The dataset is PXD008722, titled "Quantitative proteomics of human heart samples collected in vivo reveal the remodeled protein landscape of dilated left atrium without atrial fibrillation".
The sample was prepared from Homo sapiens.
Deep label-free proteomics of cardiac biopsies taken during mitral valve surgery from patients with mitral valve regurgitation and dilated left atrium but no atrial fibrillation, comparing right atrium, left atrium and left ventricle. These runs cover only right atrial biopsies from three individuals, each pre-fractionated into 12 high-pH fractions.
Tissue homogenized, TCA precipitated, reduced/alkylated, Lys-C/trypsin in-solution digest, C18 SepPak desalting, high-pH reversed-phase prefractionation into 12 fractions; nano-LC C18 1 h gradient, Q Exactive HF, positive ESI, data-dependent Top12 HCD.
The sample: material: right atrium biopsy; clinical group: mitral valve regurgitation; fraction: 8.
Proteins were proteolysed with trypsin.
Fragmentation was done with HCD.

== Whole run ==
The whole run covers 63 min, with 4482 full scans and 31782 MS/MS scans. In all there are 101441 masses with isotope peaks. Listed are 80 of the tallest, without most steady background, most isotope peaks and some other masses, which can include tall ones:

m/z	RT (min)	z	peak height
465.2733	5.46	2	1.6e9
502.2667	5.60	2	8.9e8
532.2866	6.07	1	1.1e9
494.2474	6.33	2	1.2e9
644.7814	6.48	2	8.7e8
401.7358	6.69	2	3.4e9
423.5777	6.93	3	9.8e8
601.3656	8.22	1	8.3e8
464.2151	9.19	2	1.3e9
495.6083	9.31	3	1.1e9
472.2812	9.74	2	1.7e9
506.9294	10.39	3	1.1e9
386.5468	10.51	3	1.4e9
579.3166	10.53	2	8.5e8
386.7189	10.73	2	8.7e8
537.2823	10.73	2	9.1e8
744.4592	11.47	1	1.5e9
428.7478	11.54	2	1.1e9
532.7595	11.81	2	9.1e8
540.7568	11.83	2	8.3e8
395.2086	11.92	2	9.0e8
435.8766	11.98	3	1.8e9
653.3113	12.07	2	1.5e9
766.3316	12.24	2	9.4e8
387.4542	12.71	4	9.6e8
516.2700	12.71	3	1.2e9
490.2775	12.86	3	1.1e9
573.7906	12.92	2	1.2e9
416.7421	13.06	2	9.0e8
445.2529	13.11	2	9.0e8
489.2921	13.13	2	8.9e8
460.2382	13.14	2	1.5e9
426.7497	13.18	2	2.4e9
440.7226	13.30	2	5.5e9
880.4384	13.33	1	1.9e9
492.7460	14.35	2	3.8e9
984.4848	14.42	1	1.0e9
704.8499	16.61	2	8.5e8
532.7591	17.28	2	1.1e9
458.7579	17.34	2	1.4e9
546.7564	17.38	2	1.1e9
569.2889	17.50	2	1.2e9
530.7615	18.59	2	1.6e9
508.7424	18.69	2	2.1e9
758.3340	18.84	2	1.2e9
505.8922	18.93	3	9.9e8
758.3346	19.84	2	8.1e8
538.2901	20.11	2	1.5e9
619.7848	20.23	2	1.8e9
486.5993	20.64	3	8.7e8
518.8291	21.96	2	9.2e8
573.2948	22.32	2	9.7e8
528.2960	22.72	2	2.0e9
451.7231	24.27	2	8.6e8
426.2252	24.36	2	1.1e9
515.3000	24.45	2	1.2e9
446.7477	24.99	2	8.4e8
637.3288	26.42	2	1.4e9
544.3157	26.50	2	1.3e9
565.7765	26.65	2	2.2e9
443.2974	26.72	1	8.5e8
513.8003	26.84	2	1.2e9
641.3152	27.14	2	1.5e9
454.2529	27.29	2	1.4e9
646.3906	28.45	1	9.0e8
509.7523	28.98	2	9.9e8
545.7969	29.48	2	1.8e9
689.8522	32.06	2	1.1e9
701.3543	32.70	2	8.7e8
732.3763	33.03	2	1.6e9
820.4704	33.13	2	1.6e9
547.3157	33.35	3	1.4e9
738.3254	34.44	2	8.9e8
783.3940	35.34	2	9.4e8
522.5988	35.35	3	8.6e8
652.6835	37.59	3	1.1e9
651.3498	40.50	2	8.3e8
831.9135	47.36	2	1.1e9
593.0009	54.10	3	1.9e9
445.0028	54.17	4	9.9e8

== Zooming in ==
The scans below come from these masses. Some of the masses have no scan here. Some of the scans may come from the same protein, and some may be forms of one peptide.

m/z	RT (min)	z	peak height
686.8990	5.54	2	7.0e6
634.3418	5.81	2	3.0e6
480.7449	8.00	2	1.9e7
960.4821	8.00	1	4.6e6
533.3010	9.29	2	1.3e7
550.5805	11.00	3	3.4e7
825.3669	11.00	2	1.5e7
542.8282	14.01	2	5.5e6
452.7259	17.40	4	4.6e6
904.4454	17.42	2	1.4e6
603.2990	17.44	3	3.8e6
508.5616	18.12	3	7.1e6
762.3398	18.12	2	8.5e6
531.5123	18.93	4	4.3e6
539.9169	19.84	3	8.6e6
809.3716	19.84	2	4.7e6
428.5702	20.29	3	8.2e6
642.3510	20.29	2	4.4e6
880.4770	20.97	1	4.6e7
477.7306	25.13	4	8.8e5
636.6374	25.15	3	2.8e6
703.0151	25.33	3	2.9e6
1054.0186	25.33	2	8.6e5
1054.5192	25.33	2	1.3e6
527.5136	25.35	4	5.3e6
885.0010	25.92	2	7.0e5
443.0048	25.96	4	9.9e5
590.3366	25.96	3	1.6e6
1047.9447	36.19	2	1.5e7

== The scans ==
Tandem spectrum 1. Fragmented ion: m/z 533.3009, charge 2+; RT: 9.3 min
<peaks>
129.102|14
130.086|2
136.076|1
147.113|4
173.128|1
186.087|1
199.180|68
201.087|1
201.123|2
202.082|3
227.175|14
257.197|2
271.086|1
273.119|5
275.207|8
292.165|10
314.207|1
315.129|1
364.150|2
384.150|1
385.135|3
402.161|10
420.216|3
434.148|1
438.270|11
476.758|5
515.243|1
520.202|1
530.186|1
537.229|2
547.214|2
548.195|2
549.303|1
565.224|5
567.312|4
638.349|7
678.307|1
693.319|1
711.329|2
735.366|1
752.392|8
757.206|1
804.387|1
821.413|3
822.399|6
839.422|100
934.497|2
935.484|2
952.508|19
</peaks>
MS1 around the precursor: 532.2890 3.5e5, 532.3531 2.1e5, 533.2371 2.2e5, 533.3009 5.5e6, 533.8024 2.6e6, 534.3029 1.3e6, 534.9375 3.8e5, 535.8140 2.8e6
Identified fragments:
147.11 → y1 +K
275.21 → y2 +K
438.27 → y3 +Y
567.31 → y4 +E
638.35 → y5 +A
752.39 → y6 +N
839.42 → y7 +S
420.22 → y7++
952.51 → y8 +I
476.76 → y8++
227.18 → b2 +II
314.21 → b3 +S
129.10 → y1-H2O
130.09 → y1-NH3
257.20 → y2-H2O
549.30 → y4-H2O
735.37 → y6-NH3
821.41 → y7-H2O
822.40 → y7-NH3
934.50 → y8-H2O
935.48 → y8-NH3
199.18 → a2
173.13 → int(IS-CO)
186.09 → int(NA)
201.09 → int(AE)
201.12 → int(IS)
202.08 → int(SN)
273.12 → int(SNA)
292.17 → int(YK)
315.13 → int(NAE)
364.15 → int(AEY)
402.16 → int(SNAE)
136.08 → Imm-Y
Call: IISNAEYKK
Confidence: confident
Alternative assignments: none found

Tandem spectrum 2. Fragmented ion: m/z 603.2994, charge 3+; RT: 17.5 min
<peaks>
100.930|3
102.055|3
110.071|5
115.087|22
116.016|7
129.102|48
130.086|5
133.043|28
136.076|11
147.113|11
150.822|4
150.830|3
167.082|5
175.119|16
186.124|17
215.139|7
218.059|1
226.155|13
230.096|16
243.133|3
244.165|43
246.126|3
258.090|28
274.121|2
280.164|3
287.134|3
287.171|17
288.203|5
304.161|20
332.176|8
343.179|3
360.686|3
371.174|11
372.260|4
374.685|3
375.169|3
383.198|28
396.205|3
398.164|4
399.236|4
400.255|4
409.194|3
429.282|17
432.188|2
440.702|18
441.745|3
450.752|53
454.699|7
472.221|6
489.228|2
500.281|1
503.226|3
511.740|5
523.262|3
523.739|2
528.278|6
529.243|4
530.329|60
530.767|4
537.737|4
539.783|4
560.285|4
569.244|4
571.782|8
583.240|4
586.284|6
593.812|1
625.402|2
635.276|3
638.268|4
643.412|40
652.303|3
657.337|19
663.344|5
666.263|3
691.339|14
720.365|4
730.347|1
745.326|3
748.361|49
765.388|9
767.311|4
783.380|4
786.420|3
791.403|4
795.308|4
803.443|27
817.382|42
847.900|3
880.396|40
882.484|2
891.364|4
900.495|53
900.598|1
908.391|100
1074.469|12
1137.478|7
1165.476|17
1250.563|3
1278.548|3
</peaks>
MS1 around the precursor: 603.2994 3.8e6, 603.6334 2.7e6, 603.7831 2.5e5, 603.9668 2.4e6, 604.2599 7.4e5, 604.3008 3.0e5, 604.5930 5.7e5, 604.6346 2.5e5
Identified fragments:
147.11 → y1 +K
244.17 → y2 +P
372.26 → y3 +K
429.28 → y4 +G
530.33 → y5 +T
643.41 → y6 +I
803.44 → y7 +C[Carbamidomethyl]
900.50 → y8 +P
450.75 → y8++
530.77 → y9++ +C[Carbamidomethyl]
783.38 → y13++
847.90 → y14++ +E
243.13 → b2 +LE
399.24 → b3 +R
528.28 → b4 +E
691.34 → b5 +Y
748.36 → b6 +G
374.69 → b6++
908.39 → b7 +C[Carbamidomethyl]
454.70 → b7++
503.23 → b8++ +P
1165.48 → b9 +C[Carbamidomethyl]
583.24 → b9++
1278.55 → b10 +I
129.10 → y1-H2O
130.09 → y1-NH3
226.16 → y2-H2O
625.40 → y6-H2O
786.42 → y7-NH3
882.48 → y8-H2O
441.75 → y8-H2O++
730.35 → b6-H2O
891.36 → b7-NH3
215.14 → a2
500.28 → a4
663.34 → a5
720.37 → a6
880.40 → a7
1137.48 → a9
1250.56 → a10
186.12 → int(GK)
218.06 → int(GC[Carbamidomethyl])
230.10 → int(C[Carbamidomethyl]P-CO)
246.13 → int(C[Carbamidomethyl]I-CO)
258.09 → int(C[Carbamidomethyl]P)
274.12 → int(C[Carbamidomethyl]I)
287.17 → int(TGK)
371.17 → int(PC[Carbamidomethyl]I)
375.17 → int(C[Carbamidomethyl]IT)
400.26 → int(ITGK)
432.19 → int(C[Carbamidomethyl]ITG)
472.22 → int(PC[Carbamidomethyl]IT)
529.24 → int(PC[Carbamidomethyl]ITG)
657.34 → int(PC[Carbamidomethyl]ITGK)
102.06 → Imm-E
133.04 → Imm-C(cam)
136.08 → Imm-Y
Call: LEREYGC[Carbamidomethyl]PC[Carbamidomethyl]ITGKPK
Confidence: confident
Alternative assignments: none found

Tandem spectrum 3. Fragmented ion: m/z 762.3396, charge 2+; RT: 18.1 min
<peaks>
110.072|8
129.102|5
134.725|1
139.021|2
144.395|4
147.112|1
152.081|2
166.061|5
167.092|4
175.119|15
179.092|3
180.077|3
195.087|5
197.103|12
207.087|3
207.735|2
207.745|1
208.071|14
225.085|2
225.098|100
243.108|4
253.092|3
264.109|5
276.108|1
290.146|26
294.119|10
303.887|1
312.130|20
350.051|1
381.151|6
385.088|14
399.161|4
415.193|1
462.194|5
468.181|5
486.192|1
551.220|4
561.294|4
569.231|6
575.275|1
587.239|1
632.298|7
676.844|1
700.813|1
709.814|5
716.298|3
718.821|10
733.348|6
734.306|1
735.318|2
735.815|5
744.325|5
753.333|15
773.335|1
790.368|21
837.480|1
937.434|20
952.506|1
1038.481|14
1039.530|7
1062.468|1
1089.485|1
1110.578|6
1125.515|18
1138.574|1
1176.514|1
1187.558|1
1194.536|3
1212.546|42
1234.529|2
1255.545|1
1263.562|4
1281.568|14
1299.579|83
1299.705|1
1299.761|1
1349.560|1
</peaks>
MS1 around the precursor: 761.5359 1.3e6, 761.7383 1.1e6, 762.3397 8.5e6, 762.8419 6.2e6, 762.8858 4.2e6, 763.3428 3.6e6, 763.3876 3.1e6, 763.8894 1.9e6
Identified fragments:
175.12 → y1 +R
290.15 → y2 +D
462.19 → y4 +GD
575.28 → y5 +L
632.30 → y6 +G
733.35 → y7 +T
790.37 → y8 +G
937.43 → y9 +F
1038.48 → y10 +T
1125.52 → y11 +S
1212.55 → y12 +S
1299.58 → y13 +S
718.82 → y14++ +H
225.10 → b2 +SH
312.13 → b3 +S
399.16 → b4 +S
486.19 → b5 +S
587.24 → b6 +T
734.31 → b7 +F
1234.53 → b13
1349.56 → b14 +D
1194.54 → y12-H2O
1281.57 → y13-H2O
709.81 → y14-H2O++
207.09 → b2-H2O
294.12 → b3-H2O
381.15 → b4-H2O
468.18 → b5-H2O
569.23 → b6-H2O
716.30 → b7-H2O
197.10 → a2
753.33 → p-H2O++
110.07 → Imm-H
Call: SHSSSTFGTGLGDDR
Confidence: confident
Alternative assignments: none found
Probable second peptide in the scan: TANQASDTFSGIGKK, 2+, precursor 762.89. Ions: y1 147.11, b4 415.19, y8 837.48, y9 952.51, y11 1110.58

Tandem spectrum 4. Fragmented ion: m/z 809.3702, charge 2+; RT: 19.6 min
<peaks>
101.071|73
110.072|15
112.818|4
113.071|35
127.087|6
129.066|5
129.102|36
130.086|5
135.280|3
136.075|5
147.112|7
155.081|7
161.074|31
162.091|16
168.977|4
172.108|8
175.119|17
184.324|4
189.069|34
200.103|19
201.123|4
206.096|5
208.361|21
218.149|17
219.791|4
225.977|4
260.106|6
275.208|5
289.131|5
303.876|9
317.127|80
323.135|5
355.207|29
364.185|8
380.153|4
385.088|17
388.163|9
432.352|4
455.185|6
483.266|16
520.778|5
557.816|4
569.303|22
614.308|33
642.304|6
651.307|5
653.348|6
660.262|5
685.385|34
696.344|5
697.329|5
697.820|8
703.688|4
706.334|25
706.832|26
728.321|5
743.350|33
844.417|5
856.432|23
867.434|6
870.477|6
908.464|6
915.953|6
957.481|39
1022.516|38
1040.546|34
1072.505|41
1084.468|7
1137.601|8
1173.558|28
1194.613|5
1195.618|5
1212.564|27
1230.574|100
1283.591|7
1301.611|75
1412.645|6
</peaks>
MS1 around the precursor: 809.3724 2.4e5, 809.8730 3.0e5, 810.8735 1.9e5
Identified fragments:
147.11 → y1 +K
218.15 → y2 +A
355.21 → y3 +H
483.27 → y4 +Q
614.31 → y5 +M
743.35 → y6 +E
856.43 → y7 +L
957.48 → y8 +T
1072.51 → y9 +D
1173.56 → y10 +T
1230.57 → y11 +G
1301.61 → y12 +A
651.31 → y12++
189.07 → b2 +GM
317.13 → b3 +Q
388.16 → b4 +A
129.10 → y1-H2O
130.09 → y1-NH3
201.12 → y2-NH3
1212.56 → y11-H2O
1283.59 → y12-H2O
642.30 → y12-H2O++
1412.65 → y13-NH3
706.33 → y13-H2O++
706.83 → y13-NH3++
161.07 → a2
289.13 → a3
129.07 → int(AG)
172.11 → int(QA-CO)
200.10 → int(QA)
260.11 → int(MQ)
101.07 → Imm-Q
110.07 → Imm-H
Call: GMQAGTDTLEMQHAK
Confidence: confident
Alternative assignments: none found

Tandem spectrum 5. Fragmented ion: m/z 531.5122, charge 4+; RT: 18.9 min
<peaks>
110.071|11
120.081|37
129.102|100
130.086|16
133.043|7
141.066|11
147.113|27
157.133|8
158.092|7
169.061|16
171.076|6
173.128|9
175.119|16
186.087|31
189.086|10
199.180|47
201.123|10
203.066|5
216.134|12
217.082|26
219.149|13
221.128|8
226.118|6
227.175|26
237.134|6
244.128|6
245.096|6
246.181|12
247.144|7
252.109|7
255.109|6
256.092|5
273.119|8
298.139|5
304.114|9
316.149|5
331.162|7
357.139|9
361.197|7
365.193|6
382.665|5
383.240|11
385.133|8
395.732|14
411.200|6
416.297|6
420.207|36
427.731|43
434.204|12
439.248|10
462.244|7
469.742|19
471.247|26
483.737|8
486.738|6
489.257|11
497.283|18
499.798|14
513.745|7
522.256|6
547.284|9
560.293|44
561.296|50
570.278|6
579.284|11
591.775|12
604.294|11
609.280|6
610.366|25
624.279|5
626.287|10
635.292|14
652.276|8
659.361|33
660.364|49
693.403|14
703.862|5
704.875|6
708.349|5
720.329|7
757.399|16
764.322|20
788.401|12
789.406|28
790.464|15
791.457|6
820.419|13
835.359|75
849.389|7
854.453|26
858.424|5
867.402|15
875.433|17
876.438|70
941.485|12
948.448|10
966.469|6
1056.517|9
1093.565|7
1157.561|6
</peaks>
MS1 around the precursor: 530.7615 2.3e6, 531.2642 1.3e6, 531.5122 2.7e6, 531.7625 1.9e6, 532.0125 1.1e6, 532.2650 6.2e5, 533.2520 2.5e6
Identified fragments:
147.11 → y1 +K
246.18 → y2 +V
383.24 → y3 +H
497.28 → y4 +N
610.37 → y5 +L
757.40 → y6 +M[Oxidation]
854.45 → y7 +P
427.73 → y7++
941.49 → y8 +S
471.25 → y8++
1056.52 → y9 +D
1157.56 → y10 +T
579.28 → y10++
216.13 → b2 +SK
331.16 → b3 +D
720.33 → b6 +KC[Carbamidomethyl]T
867.40 → b7 +F
434.20 → b7++
966.47 → b8 +V
483.74 → b8++
591.78 → b10++ +TD
635.29 → b11++ +S
129.10 → y1-H2O
130.09 → y1-NH3
693.40 → y6-CH4SO
395.73 → y7-CH4SO++
439.25 → y8-CH4SO++
462.24 → y8-H2O++
1093.57 → y10-CH4SO
547.28 → y10-CH4SO++
570.28 → y10-H2O++
221.13 → b4-H2O++
849.39 → b7-H2O
626.29 → b11-H2O++
708.35 → p+++
298.14 → int(VTD-H2O)
304.11 → int(TDS)
316.15 → int(VTD)
365.19 → int(LNH)
609.28 → int(PM[Oxidation]LNH)
110.07 → Imm-H
120.08 → Imm-F
133.04 → Imm-C(cam)
Call: SKDKC[Carbamidomethyl]TFVTDSPM[Oxidation]LNHVK
Confidence: confident
Alternative assignments: none found
Probable second peptide in the scan: ANSEVAQWR, 2+, precursor 530.76. Ions: y1 175.12, b2 186.09, b3 273.12, y2 361.20, y3 489.26, y4 560.29, y5 659.36, y6 788.40, y7 875.43

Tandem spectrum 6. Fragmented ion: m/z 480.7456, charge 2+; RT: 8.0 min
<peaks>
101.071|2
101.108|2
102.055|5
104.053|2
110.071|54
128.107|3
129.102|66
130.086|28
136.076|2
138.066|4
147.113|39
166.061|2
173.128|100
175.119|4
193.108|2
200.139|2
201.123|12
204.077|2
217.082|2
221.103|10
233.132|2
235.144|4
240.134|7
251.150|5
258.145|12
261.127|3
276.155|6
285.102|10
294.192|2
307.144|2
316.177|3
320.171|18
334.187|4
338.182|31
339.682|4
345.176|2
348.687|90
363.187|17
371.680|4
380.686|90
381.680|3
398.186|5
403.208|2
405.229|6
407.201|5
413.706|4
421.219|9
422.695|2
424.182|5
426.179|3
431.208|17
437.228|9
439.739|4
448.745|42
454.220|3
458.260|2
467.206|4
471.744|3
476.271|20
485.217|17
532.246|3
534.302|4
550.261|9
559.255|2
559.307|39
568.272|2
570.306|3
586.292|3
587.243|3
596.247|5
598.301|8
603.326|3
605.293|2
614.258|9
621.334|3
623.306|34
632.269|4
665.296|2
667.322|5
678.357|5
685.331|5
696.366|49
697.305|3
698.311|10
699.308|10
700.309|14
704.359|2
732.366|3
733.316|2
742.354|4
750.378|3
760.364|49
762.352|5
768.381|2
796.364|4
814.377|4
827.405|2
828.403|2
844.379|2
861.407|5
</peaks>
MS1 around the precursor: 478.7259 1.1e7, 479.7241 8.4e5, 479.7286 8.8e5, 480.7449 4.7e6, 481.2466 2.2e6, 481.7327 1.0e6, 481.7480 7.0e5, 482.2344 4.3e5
Identified fragments:
147.11 → y1 +K
276.16 → y2 +E
363.19 → y3 +S
476.27 → y4 +L
623.31 → y5 +M[Oxidation]
760.36 → y6 +H
380.69 → y6++
437.23 → y7++ +L
201.12 → b2 +SL
338.18 → b3 +H
485.22 → b4 +M[Oxidation]
598.30 → b5 +L
685.33 → b6 +S
814.38 → b7 +E
129.10 → y1-H2O
130.09 → y1-NH3
258.15 → y2-H2O
345.18 → y3-H2O
458.26 → y4-H2O
559.31 → y5-CH4SO
605.29 → y5-H2O
696.37 → y6-CH4SO
742.35 → y6-H2O
348.69 → y6-CH4SO++
371.68 → y6-H2O++
405.23 → y7-CH4SO++
320.17 → b3-H2O
421.22 → b4-CH4SO
467.21 → b4-H2O
534.30 → b5-CH4SO
621.33 → b6-CH4SO
667.32 → b6-H2O
750.38 → b7-CH4SO
796.36 → b7-H2O
173.13 → a2
570.31 → a5
448.75 → p-CH4SO++
217.08 → int(SE)
233.13 → int(M[Oxidation]L-CO)
251.15 → int(LH)
261.13 → int(M[Oxidation]L)
285.10 → int(HM[Oxidation])
398.19 → int(LHM[Oxidation])
101.11 → Imm-K
102.06 → Imm-E
104.05 → Imm-M
110.07 → Imm-H
Call: SLHM[Oxidation]LSEK
Confidence: confident
Alternative assignments: none found

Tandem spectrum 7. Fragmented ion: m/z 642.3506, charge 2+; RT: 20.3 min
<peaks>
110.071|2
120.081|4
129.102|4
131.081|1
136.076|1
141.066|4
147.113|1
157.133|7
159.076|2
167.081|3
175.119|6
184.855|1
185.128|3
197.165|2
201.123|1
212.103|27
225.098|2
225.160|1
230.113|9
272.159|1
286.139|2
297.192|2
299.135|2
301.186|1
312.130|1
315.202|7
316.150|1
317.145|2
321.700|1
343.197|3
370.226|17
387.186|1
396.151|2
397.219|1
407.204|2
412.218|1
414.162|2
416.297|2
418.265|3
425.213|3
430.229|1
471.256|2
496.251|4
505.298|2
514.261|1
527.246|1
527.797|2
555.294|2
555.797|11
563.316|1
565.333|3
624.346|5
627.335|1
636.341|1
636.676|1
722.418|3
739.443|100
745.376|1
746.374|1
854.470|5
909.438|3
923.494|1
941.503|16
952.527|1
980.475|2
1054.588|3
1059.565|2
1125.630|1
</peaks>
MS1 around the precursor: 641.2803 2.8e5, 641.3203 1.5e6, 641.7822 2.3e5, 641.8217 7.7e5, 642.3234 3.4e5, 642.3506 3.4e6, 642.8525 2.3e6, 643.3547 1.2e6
Identified fragments:
175.12 → y1 +R
416.30 → y3 +LK
739.44 → y6 +PPE
370.23 → y6++
854.47 → y7 +D
941.50 → y8 +S
471.26 → y8++
1054.59 → y9 +I
527.80 → y9++
1125.63 → y10 +A
563.32 → y10++
159.08 → b2 +GT
230.11 → b3 +A
343.20 → b4 +I
430.23 → b5 +S
555.29 → b11++
722.42 → y6-NH3
923.49 → y8-H2O
141.07 → b2-H2O
212.10 → b3-H2O
412.22 → b5-H2O
527.25 → b6-H2O
131.08 → a2
315.20 → a4
157.13 → int(AI-CO)
185.13 → int(AI)
201.12 → int(IS)
272.16 → int(AIS)
316.15 → int(ISD)
387.19 → int(AISD)
565.33 → int(PPELK)
Call: GTAISDPPELKR
Confidence: confident
Alternative assignments: none found

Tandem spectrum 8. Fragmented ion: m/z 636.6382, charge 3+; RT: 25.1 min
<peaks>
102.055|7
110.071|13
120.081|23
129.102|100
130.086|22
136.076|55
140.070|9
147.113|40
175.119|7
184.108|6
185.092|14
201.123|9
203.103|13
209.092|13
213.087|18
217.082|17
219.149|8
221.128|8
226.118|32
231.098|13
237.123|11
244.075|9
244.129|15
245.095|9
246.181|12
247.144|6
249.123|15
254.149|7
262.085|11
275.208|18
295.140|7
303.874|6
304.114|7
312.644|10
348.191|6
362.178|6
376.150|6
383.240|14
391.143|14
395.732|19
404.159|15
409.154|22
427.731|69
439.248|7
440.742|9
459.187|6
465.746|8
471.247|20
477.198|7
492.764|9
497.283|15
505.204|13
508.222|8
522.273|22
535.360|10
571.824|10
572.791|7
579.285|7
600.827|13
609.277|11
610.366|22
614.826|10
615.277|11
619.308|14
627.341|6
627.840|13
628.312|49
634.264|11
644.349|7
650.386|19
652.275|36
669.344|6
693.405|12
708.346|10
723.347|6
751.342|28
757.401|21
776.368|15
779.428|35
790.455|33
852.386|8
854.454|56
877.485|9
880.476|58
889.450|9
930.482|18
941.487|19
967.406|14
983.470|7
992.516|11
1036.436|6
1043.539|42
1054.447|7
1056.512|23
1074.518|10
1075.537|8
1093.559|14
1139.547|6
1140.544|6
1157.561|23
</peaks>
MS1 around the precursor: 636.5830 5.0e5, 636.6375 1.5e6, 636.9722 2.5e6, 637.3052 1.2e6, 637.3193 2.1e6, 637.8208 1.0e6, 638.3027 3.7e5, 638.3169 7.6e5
Against scan 5, this peptide measures about 215.13 Da lighter. Shared peaks include scan 5's y6, y7, y7++, y8, y8++, y9, y10 and y10++. Shifted by that mass: scan 5's b6 to 505.20 (b4 here), b7 to 652.28 (b5 here), b8 to 751.34 (b6 here).
Identified fragments:
147.11 → y1 +K
246.18 → y2 +V
383.24 → y3 +H
497.28 → y4 +N
610.37 → y5 +L
757.40 → y6 +M[Oxidation]
854.45 → y7 +P
427.73 → y7++
941.49 → y8 +S
471.25 → y8++
1056.51 → y9 +D
1157.56 → y10 +T
579.29 → y10++
244.13 → b2 +DK
404.16 → b3 +C[Carbamidomethyl]
505.20 → b4 +T
652.28 → b5 +F
751.34 → b6 +V
852.39 → b7 +T
1054.45 → b9 +DS
129.10 → y1-H2O
130.09 → y1-NH3
693.41 → y6-CH4SO
790.46 → y7-CH4SO
395.73 → y7-CH4SO++
877.49 → y8-CH4SO
439.25 → y8-CH4SO++
992.52 → y9-CH4SO
1093.56 → y10-CH4SO
1139.55 → y10-H2O
1140.54 → y10-NH3
226.12 → b2-H2O
634.26 → b5-H2O
1036.44 → b9-H2O
723.35 → a6
304.11 → int(TDS)
348.19 → int(TFV)
391.14 → int(C[Carbamidomethyl]TF-H2O)
409.15 → int(C[Carbamidomethyl]TF)
508.22 → int(C[Carbamidomethyl]TFV)
609.28 → int(PM[Oxidation]LNH)
708.35 → int(PM[Oxidation]LNHV)
110.07 → Imm-H
120.08 → Imm-F
Call: DKC[Carbamidomethyl]TFVTDSPM[Oxidation]LNHVK
Confidence: confident
Alternative assignments: none found

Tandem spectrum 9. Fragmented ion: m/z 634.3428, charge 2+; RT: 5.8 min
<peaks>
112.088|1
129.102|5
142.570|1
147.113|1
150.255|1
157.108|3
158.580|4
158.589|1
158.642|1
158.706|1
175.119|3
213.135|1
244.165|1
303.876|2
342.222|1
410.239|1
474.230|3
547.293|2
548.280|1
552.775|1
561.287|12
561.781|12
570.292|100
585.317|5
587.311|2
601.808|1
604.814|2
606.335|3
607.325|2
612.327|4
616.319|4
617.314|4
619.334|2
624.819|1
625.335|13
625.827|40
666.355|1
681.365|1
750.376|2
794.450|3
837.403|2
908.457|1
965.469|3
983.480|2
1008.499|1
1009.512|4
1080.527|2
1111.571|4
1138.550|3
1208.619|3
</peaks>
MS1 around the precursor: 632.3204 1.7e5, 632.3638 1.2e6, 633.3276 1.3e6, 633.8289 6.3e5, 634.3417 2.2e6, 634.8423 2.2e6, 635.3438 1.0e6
Identified fragments:
147.11 → y1 +K
681.37 → y5
794.45 → y6 +I
1111.57 → y9 +TSE
474.23 → b4
587.31 → b5 +I
750.38 → b6 +Y
837.40 → b7 +S
965.47 → b8 +Q
561.29 → b9++ +R
129.10 → y1-H2O
570.29 → b5-NH3
552.78 → b9-NH3++
625.34 → p-H2O++
625.83 → p-NH3++
112.09 → Imm-R-NH3
Call: RTSEIYSQRK
Confidence: confident
Alternative assignments: none found

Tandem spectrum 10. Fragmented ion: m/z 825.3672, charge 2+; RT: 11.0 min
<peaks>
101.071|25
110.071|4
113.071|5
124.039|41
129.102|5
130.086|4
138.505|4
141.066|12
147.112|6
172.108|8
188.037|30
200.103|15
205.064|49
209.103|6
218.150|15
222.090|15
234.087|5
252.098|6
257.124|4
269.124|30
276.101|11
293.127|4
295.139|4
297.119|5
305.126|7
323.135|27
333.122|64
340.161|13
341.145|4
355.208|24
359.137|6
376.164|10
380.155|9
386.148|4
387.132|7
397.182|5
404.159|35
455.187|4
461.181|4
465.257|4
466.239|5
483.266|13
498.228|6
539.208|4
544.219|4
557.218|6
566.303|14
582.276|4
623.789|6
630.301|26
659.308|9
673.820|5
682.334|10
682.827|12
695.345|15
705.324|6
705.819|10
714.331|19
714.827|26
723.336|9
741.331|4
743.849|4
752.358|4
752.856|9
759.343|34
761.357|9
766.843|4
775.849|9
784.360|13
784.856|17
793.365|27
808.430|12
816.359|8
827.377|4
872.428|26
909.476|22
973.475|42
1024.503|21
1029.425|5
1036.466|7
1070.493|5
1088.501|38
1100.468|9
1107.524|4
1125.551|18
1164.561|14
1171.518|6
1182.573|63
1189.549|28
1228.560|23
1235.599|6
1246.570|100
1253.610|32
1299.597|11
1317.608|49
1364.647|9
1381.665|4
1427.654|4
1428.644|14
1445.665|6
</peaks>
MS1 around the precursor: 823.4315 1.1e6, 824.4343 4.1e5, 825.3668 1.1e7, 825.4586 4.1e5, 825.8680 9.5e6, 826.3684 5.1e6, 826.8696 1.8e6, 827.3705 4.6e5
Relative to scan 4, this peptide measures about 31.99 Da heavier. The peaks in common include scan 4's y1, y2, y3 and y4.
Identified fragments:
147.11 → y1 +K
218.15 → y2 +A
355.21 → y3 +H
483.27 → y4 +Q
630.30 → y5 +M[Oxidation]
759.34 → y6 +E
872.43 → y7 +L
973.48 → y8 +T
1088.50 → y9 +D
1189.55 → y10 +T
1246.57 → y11 +G
623.79 → y11++
1317.61 → y12 +A
659.31 → y12++
1445.67 → y13 +Q
723.34 → y13++
205.06 → b2 +GM[Oxidation]
333.12 → b3 +Q
404.16 → b4 +A
461.18 → b5 +G
129.10 → y1-H2O
130.09 → y1-NH3
465.26 → y4-H2O
466.24 → y4-NH3
566.30 → y5-CH4SO
695.35 → y6-CH4SO
741.33 → y6-H2O
808.43 → y7-CH4SO
909.48 → y8-CH4SO
1024.50 → y9-CH4SO
1070.49 → y9-H2O
1125.55 → y10-CH4SO
1182.57 → y11-CH4SO
1228.56 → y11-H2O
1253.61 → y12-CH4SO
1299.60 → y12-H2O
1381.67 → y13-CH4SO
1427.65 → y13-H2O
1428.64 → y13-NH3
714.33 → y13-H2O++
714.83 → y13-NH3++
141.07 → b2-CH4SO
269.12 → b3-CH4SO
340.16 → b4-CH4SO
386.15 → b4-H2O
387.13 → b4-NH3
397.18 → b5-CH4SO
498.23 → b6-CH4SO
544.22 → b6-H2O
305.13 → a3
376.16 → a4
793.37 → p-CH4SO++
816.36 → p-H2O++
172.11 → int(QA-CO)
200.10 → int(QA)
209.10 → int(HA)
257.12 → int(QAG)
276.10 → int(M[Oxidation]Q)
101.07 → Imm-Q
110.07 → Imm-H
Call: GM[Oxidation]QAGTDTLEM[Oxidation]QHAK
Confidence: confident
Alternative assignments: none found

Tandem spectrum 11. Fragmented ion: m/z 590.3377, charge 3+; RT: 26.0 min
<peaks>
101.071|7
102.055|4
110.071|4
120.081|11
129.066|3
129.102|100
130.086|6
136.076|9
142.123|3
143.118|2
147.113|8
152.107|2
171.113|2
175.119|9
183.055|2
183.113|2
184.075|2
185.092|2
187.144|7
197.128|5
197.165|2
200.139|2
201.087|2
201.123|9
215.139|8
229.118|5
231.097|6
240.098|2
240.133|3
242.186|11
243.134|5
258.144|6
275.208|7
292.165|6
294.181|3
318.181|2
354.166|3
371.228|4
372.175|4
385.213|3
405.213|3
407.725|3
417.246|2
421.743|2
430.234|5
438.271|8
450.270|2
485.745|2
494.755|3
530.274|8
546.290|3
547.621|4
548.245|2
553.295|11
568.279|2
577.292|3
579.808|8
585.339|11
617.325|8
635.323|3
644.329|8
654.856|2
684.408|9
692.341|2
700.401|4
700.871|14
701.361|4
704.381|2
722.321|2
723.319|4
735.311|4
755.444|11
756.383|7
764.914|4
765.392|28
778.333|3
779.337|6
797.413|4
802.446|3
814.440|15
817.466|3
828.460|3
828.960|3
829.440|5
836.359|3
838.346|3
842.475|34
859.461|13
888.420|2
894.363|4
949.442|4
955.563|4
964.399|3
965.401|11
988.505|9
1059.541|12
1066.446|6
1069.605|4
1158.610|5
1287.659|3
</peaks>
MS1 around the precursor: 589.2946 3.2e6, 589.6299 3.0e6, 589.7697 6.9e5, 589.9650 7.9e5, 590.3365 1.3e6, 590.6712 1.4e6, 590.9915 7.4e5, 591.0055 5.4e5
Identified fragments:
147.11 → y1 +K
275.21 → y2 +K
438.27 → y3 +Y
585.34 → y4 +F
684.41 → y5 +V
755.44 → y6 +A
842.48 → y7 +S
421.74 → y7++
955.56 → y8 +I
1069.61 → y9 +N
828.46 → y14++
242.19 → b2 +IK
700.40 → b6
814.44 → b7 +N
407.73 → b7++
129.10 → y1-H2O
130.09 → y1-NH3
654.86 → y11-NH3++
797.41 → b7-NH3
240.13 → int(SAV-H2O)
258.14 → int(SAV)
318.18 → int(AVF)
405.21 → int(SAVF)
101.07 → Imm-Q
120.08 → Imm-F
136.08 → Imm-Y
828.96 → y14++ isotope
Call: IKTTQQNISAVFYKK
Confidence: confident
Alternative assignments: none found
Probable second peptide in the scan: LKELEVAEGGKAELER, 3+, precursor 590.99. Ions: y1 175.12, b3 371.23, y3 417.25, y4 546.29, y5 617.33, y7 802.45, y8 859.46, y9 988.51, y10 1059.54, y11 1158.61, y12 1287.66

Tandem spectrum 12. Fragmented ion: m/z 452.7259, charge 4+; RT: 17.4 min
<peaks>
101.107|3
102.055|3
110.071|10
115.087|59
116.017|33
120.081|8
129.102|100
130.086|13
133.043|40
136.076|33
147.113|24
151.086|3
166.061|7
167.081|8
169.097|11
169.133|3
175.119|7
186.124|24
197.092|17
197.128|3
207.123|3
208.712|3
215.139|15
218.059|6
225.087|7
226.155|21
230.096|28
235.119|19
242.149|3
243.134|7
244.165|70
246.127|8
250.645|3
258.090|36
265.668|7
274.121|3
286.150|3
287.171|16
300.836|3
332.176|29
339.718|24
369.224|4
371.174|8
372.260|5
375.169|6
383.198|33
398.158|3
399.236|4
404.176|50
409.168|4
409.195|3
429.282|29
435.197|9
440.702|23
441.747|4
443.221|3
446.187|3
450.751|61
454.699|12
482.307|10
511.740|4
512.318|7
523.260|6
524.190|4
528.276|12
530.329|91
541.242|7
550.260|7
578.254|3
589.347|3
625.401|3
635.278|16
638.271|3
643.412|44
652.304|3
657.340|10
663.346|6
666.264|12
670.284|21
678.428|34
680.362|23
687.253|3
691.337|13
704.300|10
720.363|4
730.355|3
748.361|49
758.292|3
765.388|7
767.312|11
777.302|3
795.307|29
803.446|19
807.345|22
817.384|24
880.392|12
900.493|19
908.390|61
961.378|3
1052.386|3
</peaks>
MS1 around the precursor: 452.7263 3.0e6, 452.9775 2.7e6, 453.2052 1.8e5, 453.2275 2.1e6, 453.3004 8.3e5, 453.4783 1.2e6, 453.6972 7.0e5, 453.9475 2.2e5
Same neutral mass as scan 2, at another charge and at about the same time. The peaks in common include that scan's y2, y3, y4, y5, y6, y7, y8 and y8++.
Identified fragments:
147.11 → y1 +K
244.17 → y2 +P
372.26 → y3 +K
429.28 → y4 +G
530.33 → y5 +T
265.67 → y5++
643.41 → y6 +I
803.45 → y7 +C[Carbamidomethyl]
900.49 → y8 +P
450.75 → y8++
300.84 → y8+++
243.13 → b2 +LE
399.24 → b3 +R
528.28 → b4 +E
691.34 → b5 +Y
748.36 → b6 +G
908.39 → b7 +C[Carbamidomethyl]
454.70 → b7++
129.10 → y1-H2O
130.09 → y1-NH3
226.16 → y2-H2O
512.32 → y5-H2O
625.40 → y6-H2O
441.75 → y8-H2O++
730.36 → b6-H2O
446.19 → b7-NH3++
663.35 → a5
720.36 → a6
880.39 → a7
287.17 → int(TGK)
371.17 → int(PC[Carbamidomethyl]I)
375.17 → int(C[Carbamidomethyl]IT)
578.25 → int(EREY)
657.34 → int(PC[Carbamidomethyl]ITGK)
101.11 → Imm-K
102.06 → Imm-E
133.04 → Imm-C(cam)
136.08 → Imm-Y
Call: LEREYGC[Carbamidomethyl]PC[Carbamidomethyl]ITGKPK
Confidence: confident
Alternative assignments: none found

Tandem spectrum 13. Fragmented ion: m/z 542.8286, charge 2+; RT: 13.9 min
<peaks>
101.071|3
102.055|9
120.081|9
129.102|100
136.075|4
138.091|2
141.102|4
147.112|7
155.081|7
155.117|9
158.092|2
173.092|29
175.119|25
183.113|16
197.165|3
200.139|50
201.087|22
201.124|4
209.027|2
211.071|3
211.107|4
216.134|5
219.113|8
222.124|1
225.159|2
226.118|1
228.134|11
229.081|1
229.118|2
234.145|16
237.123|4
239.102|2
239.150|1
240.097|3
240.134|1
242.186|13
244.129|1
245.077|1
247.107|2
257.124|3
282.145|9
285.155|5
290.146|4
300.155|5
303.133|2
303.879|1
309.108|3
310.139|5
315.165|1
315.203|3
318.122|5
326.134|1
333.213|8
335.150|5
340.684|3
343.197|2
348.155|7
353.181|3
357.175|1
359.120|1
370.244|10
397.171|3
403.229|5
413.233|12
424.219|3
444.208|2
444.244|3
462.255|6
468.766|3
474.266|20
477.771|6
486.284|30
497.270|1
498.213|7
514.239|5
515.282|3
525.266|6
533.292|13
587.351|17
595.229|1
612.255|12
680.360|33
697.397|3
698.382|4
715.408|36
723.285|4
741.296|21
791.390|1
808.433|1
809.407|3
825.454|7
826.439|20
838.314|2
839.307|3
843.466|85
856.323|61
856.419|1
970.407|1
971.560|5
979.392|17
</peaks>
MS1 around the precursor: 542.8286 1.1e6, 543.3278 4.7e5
Identified fragments:
175.12 → y1 +R
290.15 → y2 +D
403.23 → y3 +L
474.27 → y4 +A
587.35 → y5 +I
715.41 → y6 +Q
843.47 → y7 +Q
971.56 → y8 +K
486.28 → y8++
242.19 → b2 +IK
370.24 → b3 +Q
158.09 → y1-NH3
697.40 → y6-H2O
698.38 → y6-NH3
825.45 → y7-H2O
826.44 → y7-NH3
413.23 → y7-H2O++
477.77 → y8-NH3++
225.16 → b2-NH3
300.16 → int(ALD)
101.07 → Imm-Q
Call: IKQQIALDR
Confidence: confident
Alternative assignments: none found
Probable second peptide in the scan: NLDENYC[Carbamidomethyl]R, 2+, precursor 542.23. Ions: b2 228.13, y2 335.15, y3 498.21, y4 612.26, y5 741.30, y6 856.32

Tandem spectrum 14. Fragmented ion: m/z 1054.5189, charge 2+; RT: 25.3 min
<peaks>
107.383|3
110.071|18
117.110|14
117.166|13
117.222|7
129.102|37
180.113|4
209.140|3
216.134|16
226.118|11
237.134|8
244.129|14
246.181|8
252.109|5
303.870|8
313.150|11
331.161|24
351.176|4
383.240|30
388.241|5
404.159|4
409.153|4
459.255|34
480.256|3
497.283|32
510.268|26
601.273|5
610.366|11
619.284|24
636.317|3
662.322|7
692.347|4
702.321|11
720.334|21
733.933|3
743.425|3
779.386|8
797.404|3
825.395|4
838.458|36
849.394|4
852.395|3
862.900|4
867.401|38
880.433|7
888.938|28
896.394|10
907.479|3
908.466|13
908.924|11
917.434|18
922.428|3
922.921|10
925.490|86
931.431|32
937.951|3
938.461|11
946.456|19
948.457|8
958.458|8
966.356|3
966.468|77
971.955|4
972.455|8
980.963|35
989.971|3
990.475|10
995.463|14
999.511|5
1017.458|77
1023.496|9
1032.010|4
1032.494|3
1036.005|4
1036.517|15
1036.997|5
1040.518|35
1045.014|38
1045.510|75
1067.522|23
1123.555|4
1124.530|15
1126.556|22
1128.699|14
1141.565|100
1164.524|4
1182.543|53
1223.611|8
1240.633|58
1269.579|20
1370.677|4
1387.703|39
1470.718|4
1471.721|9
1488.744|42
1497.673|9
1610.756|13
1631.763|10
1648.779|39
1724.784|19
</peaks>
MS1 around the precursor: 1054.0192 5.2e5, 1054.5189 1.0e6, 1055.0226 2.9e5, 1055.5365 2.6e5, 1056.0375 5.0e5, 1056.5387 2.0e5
Identified fragments:
246.18 → y2 +VK
383.24 → y3 +H
497.28 → y4 +N
610.37 → y5 +L
838.46 → y7 +PM
925.49 → y8 +S
1040.52 → y9 +D
1141.57 → y10 +T
1240.63 → y11 +V
1387.70 → y12 +F
1488.74 → y13 +T
1648.78 → y14 +C[Carbamidomethyl]
888.94 → y15++ +K
946.46 → y16++ +D
216.13 → b2 +SK
331.16 → b3 +D
459.26 → b4 +K
619.28 → b5 +C[Carbamidomethyl]
720.33 → b6 +T
867.40 → b7 +F
966.47 → b8 +V
1067.52 → b9 +T
1182.54 → b10 +D
1269.58 → b11 +S
1497.67 → b13 +PM
1610.76 → b14 +L
1724.78 → b15 +N
862.90 → b15++
931.43 → b16++ +H
980.96 → b17++ +V
129.10 → y1-H2O
480.26 → y4-NH3
907.48 → y8-H2O
908.47 → y8-NH3
1023.50 → y9-NH3
1123.56 → y10-H2O
1124.53 → y10-NH3
1223.61 → y11-NH3
1370.68 → y12-NH3
1471.72 → y13-NH3
1631.76 → y14-NH3
880.43 → y15-NH3++
313.15 → b3-H2O
601.27 → b5-H2O
702.32 → b6-H2O
849.39 → b7-H2O
948.46 → b8-H2O
1164.52 → b10-H2O
922.43 → b16-H2O++
922.92 → b16-NH3++
971.96 → b17-H2O++
972.46 → b17-NH3++
1045.01 → p-H2O++
1045.51 → p-NH3++
209.14 → int(HV-CO)
237.13 → int(HV)
244.13 → int(KD)
252.11 → int(NH)
351.18 → int(NHV)
404.16 → int(DKC[Carbamidomethyl])
409.15 → int(C[Carbamidomethyl]TF)
110.07 → Imm-H
Call: SKDKC[Carbamidomethyl]TFVTDSPMLNHVK with an M+1 precursor
Confidence: confident
Alternative assignments: none found

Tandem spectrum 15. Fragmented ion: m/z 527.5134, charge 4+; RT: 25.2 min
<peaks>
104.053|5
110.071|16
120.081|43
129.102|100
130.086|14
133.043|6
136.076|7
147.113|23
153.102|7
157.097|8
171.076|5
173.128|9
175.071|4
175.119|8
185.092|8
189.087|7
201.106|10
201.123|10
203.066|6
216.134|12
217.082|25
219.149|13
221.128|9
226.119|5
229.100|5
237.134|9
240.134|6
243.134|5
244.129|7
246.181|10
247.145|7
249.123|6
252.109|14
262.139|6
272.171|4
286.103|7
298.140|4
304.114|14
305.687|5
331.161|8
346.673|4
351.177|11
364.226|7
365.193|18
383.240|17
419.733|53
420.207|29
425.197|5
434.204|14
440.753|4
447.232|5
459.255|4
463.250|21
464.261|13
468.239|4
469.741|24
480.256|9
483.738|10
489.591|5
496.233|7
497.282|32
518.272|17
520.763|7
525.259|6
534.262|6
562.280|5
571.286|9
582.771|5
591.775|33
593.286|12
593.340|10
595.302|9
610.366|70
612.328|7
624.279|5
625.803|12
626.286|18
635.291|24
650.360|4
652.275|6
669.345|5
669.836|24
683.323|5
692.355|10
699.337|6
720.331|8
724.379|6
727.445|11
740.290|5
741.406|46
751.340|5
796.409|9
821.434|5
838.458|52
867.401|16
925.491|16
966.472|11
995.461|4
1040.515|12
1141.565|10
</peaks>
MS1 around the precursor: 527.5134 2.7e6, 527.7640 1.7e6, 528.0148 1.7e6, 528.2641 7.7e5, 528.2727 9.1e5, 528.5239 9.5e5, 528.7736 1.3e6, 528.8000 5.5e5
Relative to scan 5, the neutral mass is about 16.00 Da lighter. The peaks in common include that scan's b8++, b10++, b11++, y1, y2, y3, y4 and y5. Shifted by that mass, divided by the ion's charge: that scan's y6 to 741.41, y7 to 838.46, y7++ to 419.73, y8 to 925.49, y8++ to 463.25.
Identified fragments:
147.11 → y1 +K
246.18 → y2 +V
383.24 → y3 +H
497.28 → y4 +N
610.37 → y5 +L
305.69 → y5++
741.41 → y6 +M
838.46 → y7 +P
419.73 → y7++
925.49 → y8 +S
463.25 → y8++
1040.52 → y9 +D
520.76 → y9++
1141.57 → y10 +T
571.29 → y10++
216.13 → b2 +SK
331.16 → b3 +D
459.26 → b4 +K
720.33 → b6 +C[Carbamidomethyl]T
867.40 → b7 +F
434.20 → b7++
966.47 → b8 +V
483.74 → b8++
534.26 → b9++ +T
591.78 → b10++ +D
635.29 → b11++ +S
129.10 → y1-H2O
130.09 → y1-NH3
480.26 → y4-NH3
593.34 → y5-NH3
724.38 → y6-NH3
821.43 → y7-NH3
562.28 → y10-H2O++
221.13 → b4-H2O++
425.20 → b7-H2O++
525.26 → b9-H2O++
582.77 → b10-H2O++
626.29 → b11-H2O++
157.10 → int(SP-CO)
173.13 → int(VT-CO)
175.07 → int(DS-CO)
185.09 → int(SP)
189.09 → int(TD-CO)
201.11 → int(PM-CO)
201.12 → int(VT)
203.07 → int(DS)
217.08 → int(TD)
219.15 → int(FV-CO)
229.10 → int(PM)
237.13 → int(HV)
244.13 → int(KD)
247.15 → int(FV)
249.12 → int(TF)
252.11 → int(NH)
286.10 → int(TDS-H2O)
304.11 → int(TDS)
351.18 → int(NHV)
365.19 → int(LNH)
464.26 → int(LNHV)
496.23 → int(MLNH)
593.29 → int(PMLNH)
692.36 → int(PMLNHV)
104.05 → Imm-M
110.07 → Imm-H
120.08 → Imm-F
133.04 → Imm-C(cam)
Call: SKDKC[Carbamidomethyl]TFVTDSPMLNHVK
Confidence: confident
Alternative assignments: none found

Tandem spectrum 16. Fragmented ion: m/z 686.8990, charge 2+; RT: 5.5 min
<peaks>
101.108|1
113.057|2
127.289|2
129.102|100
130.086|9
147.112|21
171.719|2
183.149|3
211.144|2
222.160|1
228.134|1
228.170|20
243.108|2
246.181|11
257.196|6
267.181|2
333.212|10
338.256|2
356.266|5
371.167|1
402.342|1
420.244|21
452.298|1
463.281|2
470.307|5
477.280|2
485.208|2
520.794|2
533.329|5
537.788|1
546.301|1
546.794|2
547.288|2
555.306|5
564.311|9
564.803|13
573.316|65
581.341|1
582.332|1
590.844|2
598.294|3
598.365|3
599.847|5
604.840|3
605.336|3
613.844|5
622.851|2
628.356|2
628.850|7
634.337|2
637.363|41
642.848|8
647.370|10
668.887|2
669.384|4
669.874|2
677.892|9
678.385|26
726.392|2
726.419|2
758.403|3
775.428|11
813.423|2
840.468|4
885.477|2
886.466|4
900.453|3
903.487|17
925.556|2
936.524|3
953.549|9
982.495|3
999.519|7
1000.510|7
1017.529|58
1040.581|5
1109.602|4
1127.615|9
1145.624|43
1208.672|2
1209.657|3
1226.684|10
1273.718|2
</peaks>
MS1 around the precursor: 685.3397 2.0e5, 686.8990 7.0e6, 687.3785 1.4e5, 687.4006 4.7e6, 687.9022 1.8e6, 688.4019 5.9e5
Identified fragments:
147.11 → y1 +K
246.18 → y2 +V
333.21 → y3 +S
420.24 → y4 +S
533.33 → y5 +I
647.37 → y6 +N
775.43 → y7 +Q
903.49 → y8 +Q
1017.53 → y9 +N
1145.62 → y10 +K
573.32 → y10++
1273.72 → y11 +K
637.36 → y11++
228.17 → b2 +VK
356.27 → b3 +K
470.31 → b4 +N
598.37 → b5 +Q
726.42 → b6 +Q
840.47 → b7 +N
953.55 → b8 +I
477.28 → b8++
1040.58 → b9 +S
520.79 → b9++
1127.62 → b10 +S
564.31 → b10++
1226.68 → b11 +V
613.84 → b11++
129.10 → y1-H2O
130.09 → y1-NH3
758.40 → y7-NH3
885.48 → y8-H2O
886.47 → y8-NH3
999.52 → y9-H2O
1000.51 → y9-NH3
564.80 → y10-NH3++
628.36 → y11-H2O++
628.85 → y11-NH3++
211.14 → b2-NH3
338.26 → b3-H2O
452.30 → b4-H2O
581.34 → b5-NH3
936.52 → b8-NH3
1109.60 → b10-H2O
555.31 → b10-H2O++
1208.67 → b11-H2O
1209.66 → b11-NH3
604.84 → b11-H2O++
605.34 → b11-NH3++
925.56 → a8
677.89 → p-H2O++
678.39 → p-NH3++
228.13 → int(NI)
243.11 → int(NQ)
257.20 → int(KK)
371.17 → int(NQQ)
485.21 → int(NQQN)
101.11 → Imm-K
Call: VKKNQQNISSVK
Confidence: confident
Alternative assignments: none found

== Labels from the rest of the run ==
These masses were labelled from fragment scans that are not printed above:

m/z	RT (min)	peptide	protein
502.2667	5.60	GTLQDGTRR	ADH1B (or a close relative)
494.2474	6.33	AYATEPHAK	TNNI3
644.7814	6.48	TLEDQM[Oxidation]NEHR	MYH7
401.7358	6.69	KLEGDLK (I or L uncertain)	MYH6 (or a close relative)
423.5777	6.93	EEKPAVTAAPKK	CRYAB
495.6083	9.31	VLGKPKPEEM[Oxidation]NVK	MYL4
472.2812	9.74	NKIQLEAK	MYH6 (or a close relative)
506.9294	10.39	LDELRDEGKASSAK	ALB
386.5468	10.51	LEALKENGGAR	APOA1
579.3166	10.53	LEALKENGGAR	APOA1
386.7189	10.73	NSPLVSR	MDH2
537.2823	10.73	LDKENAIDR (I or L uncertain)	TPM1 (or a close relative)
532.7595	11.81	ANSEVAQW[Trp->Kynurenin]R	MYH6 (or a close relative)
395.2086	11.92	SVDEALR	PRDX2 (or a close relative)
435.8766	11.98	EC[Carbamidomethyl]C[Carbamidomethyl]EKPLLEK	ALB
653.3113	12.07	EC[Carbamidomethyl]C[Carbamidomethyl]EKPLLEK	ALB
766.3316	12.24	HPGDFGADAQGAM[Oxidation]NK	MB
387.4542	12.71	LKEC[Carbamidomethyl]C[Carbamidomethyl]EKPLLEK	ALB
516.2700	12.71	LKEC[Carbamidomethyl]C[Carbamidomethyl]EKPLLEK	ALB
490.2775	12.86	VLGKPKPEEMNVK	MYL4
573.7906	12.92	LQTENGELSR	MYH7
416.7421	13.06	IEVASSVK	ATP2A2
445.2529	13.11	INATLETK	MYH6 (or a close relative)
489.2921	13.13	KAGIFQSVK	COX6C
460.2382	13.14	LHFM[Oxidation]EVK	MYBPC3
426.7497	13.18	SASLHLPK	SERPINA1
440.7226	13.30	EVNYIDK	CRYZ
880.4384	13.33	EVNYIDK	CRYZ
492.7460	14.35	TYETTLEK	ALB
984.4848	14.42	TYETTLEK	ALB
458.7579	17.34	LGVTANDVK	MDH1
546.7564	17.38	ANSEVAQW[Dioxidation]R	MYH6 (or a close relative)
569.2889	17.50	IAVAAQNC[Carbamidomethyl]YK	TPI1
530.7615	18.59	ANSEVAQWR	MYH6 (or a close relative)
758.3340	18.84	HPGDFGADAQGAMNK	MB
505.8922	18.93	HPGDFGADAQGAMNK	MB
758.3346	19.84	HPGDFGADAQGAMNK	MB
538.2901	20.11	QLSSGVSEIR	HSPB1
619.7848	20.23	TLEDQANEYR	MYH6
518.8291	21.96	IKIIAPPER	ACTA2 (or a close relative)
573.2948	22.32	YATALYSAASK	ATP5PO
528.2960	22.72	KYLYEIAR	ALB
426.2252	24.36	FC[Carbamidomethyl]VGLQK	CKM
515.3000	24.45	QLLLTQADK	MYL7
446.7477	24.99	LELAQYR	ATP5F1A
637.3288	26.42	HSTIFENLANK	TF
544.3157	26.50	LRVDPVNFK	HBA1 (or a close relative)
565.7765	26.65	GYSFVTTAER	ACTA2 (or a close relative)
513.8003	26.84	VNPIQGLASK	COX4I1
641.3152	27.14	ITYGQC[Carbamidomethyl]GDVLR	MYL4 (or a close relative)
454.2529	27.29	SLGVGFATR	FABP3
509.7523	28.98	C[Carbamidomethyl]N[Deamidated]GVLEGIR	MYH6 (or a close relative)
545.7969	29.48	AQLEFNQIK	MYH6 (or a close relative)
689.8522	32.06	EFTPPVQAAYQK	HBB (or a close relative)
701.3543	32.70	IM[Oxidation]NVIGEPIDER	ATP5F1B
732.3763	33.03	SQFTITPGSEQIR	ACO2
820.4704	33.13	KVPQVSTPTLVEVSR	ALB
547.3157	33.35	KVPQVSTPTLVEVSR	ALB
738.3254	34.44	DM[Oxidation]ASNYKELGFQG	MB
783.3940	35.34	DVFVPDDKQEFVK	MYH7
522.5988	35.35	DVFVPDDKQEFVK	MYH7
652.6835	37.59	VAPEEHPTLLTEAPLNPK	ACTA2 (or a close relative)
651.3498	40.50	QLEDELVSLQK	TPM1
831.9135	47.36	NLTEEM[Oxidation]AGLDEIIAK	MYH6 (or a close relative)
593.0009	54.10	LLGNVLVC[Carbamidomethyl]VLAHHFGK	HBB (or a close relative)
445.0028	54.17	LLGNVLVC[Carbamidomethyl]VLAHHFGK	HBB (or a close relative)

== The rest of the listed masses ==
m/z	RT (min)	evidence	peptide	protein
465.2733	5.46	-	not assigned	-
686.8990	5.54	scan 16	VKKNQQNISSVK	NEBL
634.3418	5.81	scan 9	RTSEIYSQRK	NEBL
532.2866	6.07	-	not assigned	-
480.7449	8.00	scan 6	SLHM[Oxidation]LSEK	NEBL
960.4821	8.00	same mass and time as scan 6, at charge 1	SLHM[Oxidation]LSEK	NEBL
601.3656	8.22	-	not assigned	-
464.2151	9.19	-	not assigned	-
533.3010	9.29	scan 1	IISNAEYKK	NEBL
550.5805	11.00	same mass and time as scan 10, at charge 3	GM[Oxidation]QAGTDTLEM[Oxidation]QHAK	NEBL
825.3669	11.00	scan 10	GM[Oxidation]QAGTDTLEM[Oxidation]QHAK	NEBL
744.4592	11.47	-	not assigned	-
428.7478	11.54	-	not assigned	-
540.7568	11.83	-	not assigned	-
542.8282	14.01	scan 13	IKQQIALDR	UBXN4
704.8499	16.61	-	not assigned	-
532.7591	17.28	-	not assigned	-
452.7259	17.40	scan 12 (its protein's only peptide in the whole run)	LEREYGC[Carbamidomethyl]PC[Carbamidomethyl]ITGKPK	GFM1 (rests on one peptide)
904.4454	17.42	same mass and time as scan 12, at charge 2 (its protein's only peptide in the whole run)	LEREYGC[Carbamidomethyl]PC[Carbamidomethyl]ITGKPK	GFM1 (rests on one peptide)
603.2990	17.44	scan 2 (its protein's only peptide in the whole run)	LEREYGC[Carbamidomethyl]PC[Carbamidomethyl]ITGKPK	GFM1 (rests on one peptide)
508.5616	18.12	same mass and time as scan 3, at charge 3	SHSSSTFGTGLGDDR	NEBL
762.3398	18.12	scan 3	SHSSSTFGTGLGDDR	NEBL
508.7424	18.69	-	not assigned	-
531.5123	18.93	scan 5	SKDKC[Carbamidomethyl]TFVTDSPM[Oxidation]LNHVK	NEBL
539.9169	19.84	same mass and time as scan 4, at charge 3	GMQAGTDTLEMQHAK	NEBL
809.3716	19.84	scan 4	GMQAGTDTLEMQHAK	NEBL
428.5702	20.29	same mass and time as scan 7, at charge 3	GTAISDPPELKR	NEBL
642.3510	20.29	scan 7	GTAISDPPELKR	NEBL
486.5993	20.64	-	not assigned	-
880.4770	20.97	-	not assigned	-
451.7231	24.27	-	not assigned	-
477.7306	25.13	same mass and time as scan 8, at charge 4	DKC[Carbamidomethyl]TFVTDSPM[Oxidation]LNHVK	NEBL
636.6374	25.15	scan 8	DKC[Carbamidomethyl]TFVTDSPM[Oxidation]LNHVK	NEBL
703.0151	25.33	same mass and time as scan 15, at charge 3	SKDKC[Carbamidomethyl]TFVTDSPMLNHVK	NEBL
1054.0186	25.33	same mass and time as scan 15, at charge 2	SKDKC[Carbamidomethyl]TFVTDSPMLNHVK	NEBL
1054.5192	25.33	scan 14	SKDKC[Carbamidomethyl]TFVTDSPMLNHVK with an M+1 precursor	NEBL
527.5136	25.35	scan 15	SKDKC[Carbamidomethyl]TFVTDSPMLNHVK	NEBL
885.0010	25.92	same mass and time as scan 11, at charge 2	IKTTQQNISAVFYKK	NEBL
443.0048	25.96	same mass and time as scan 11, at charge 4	IKTTQQNISAVFYKK	NEBL
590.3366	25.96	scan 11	IKTTQQNISAVFYKK	NEBL
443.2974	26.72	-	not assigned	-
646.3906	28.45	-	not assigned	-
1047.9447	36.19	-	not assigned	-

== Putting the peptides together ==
- Scans 1, 3, 4, 5, 6, 7, 8, 9, 10, 11, 14, 15 and 16: 10 peptides of Nebulette (NEBL, O76041). These scans cover residues 61-78, 191-199, 461-475, 550-559, 583-597, 614-625, 695-706, 865-872 and 883-897 of its 1014 residues.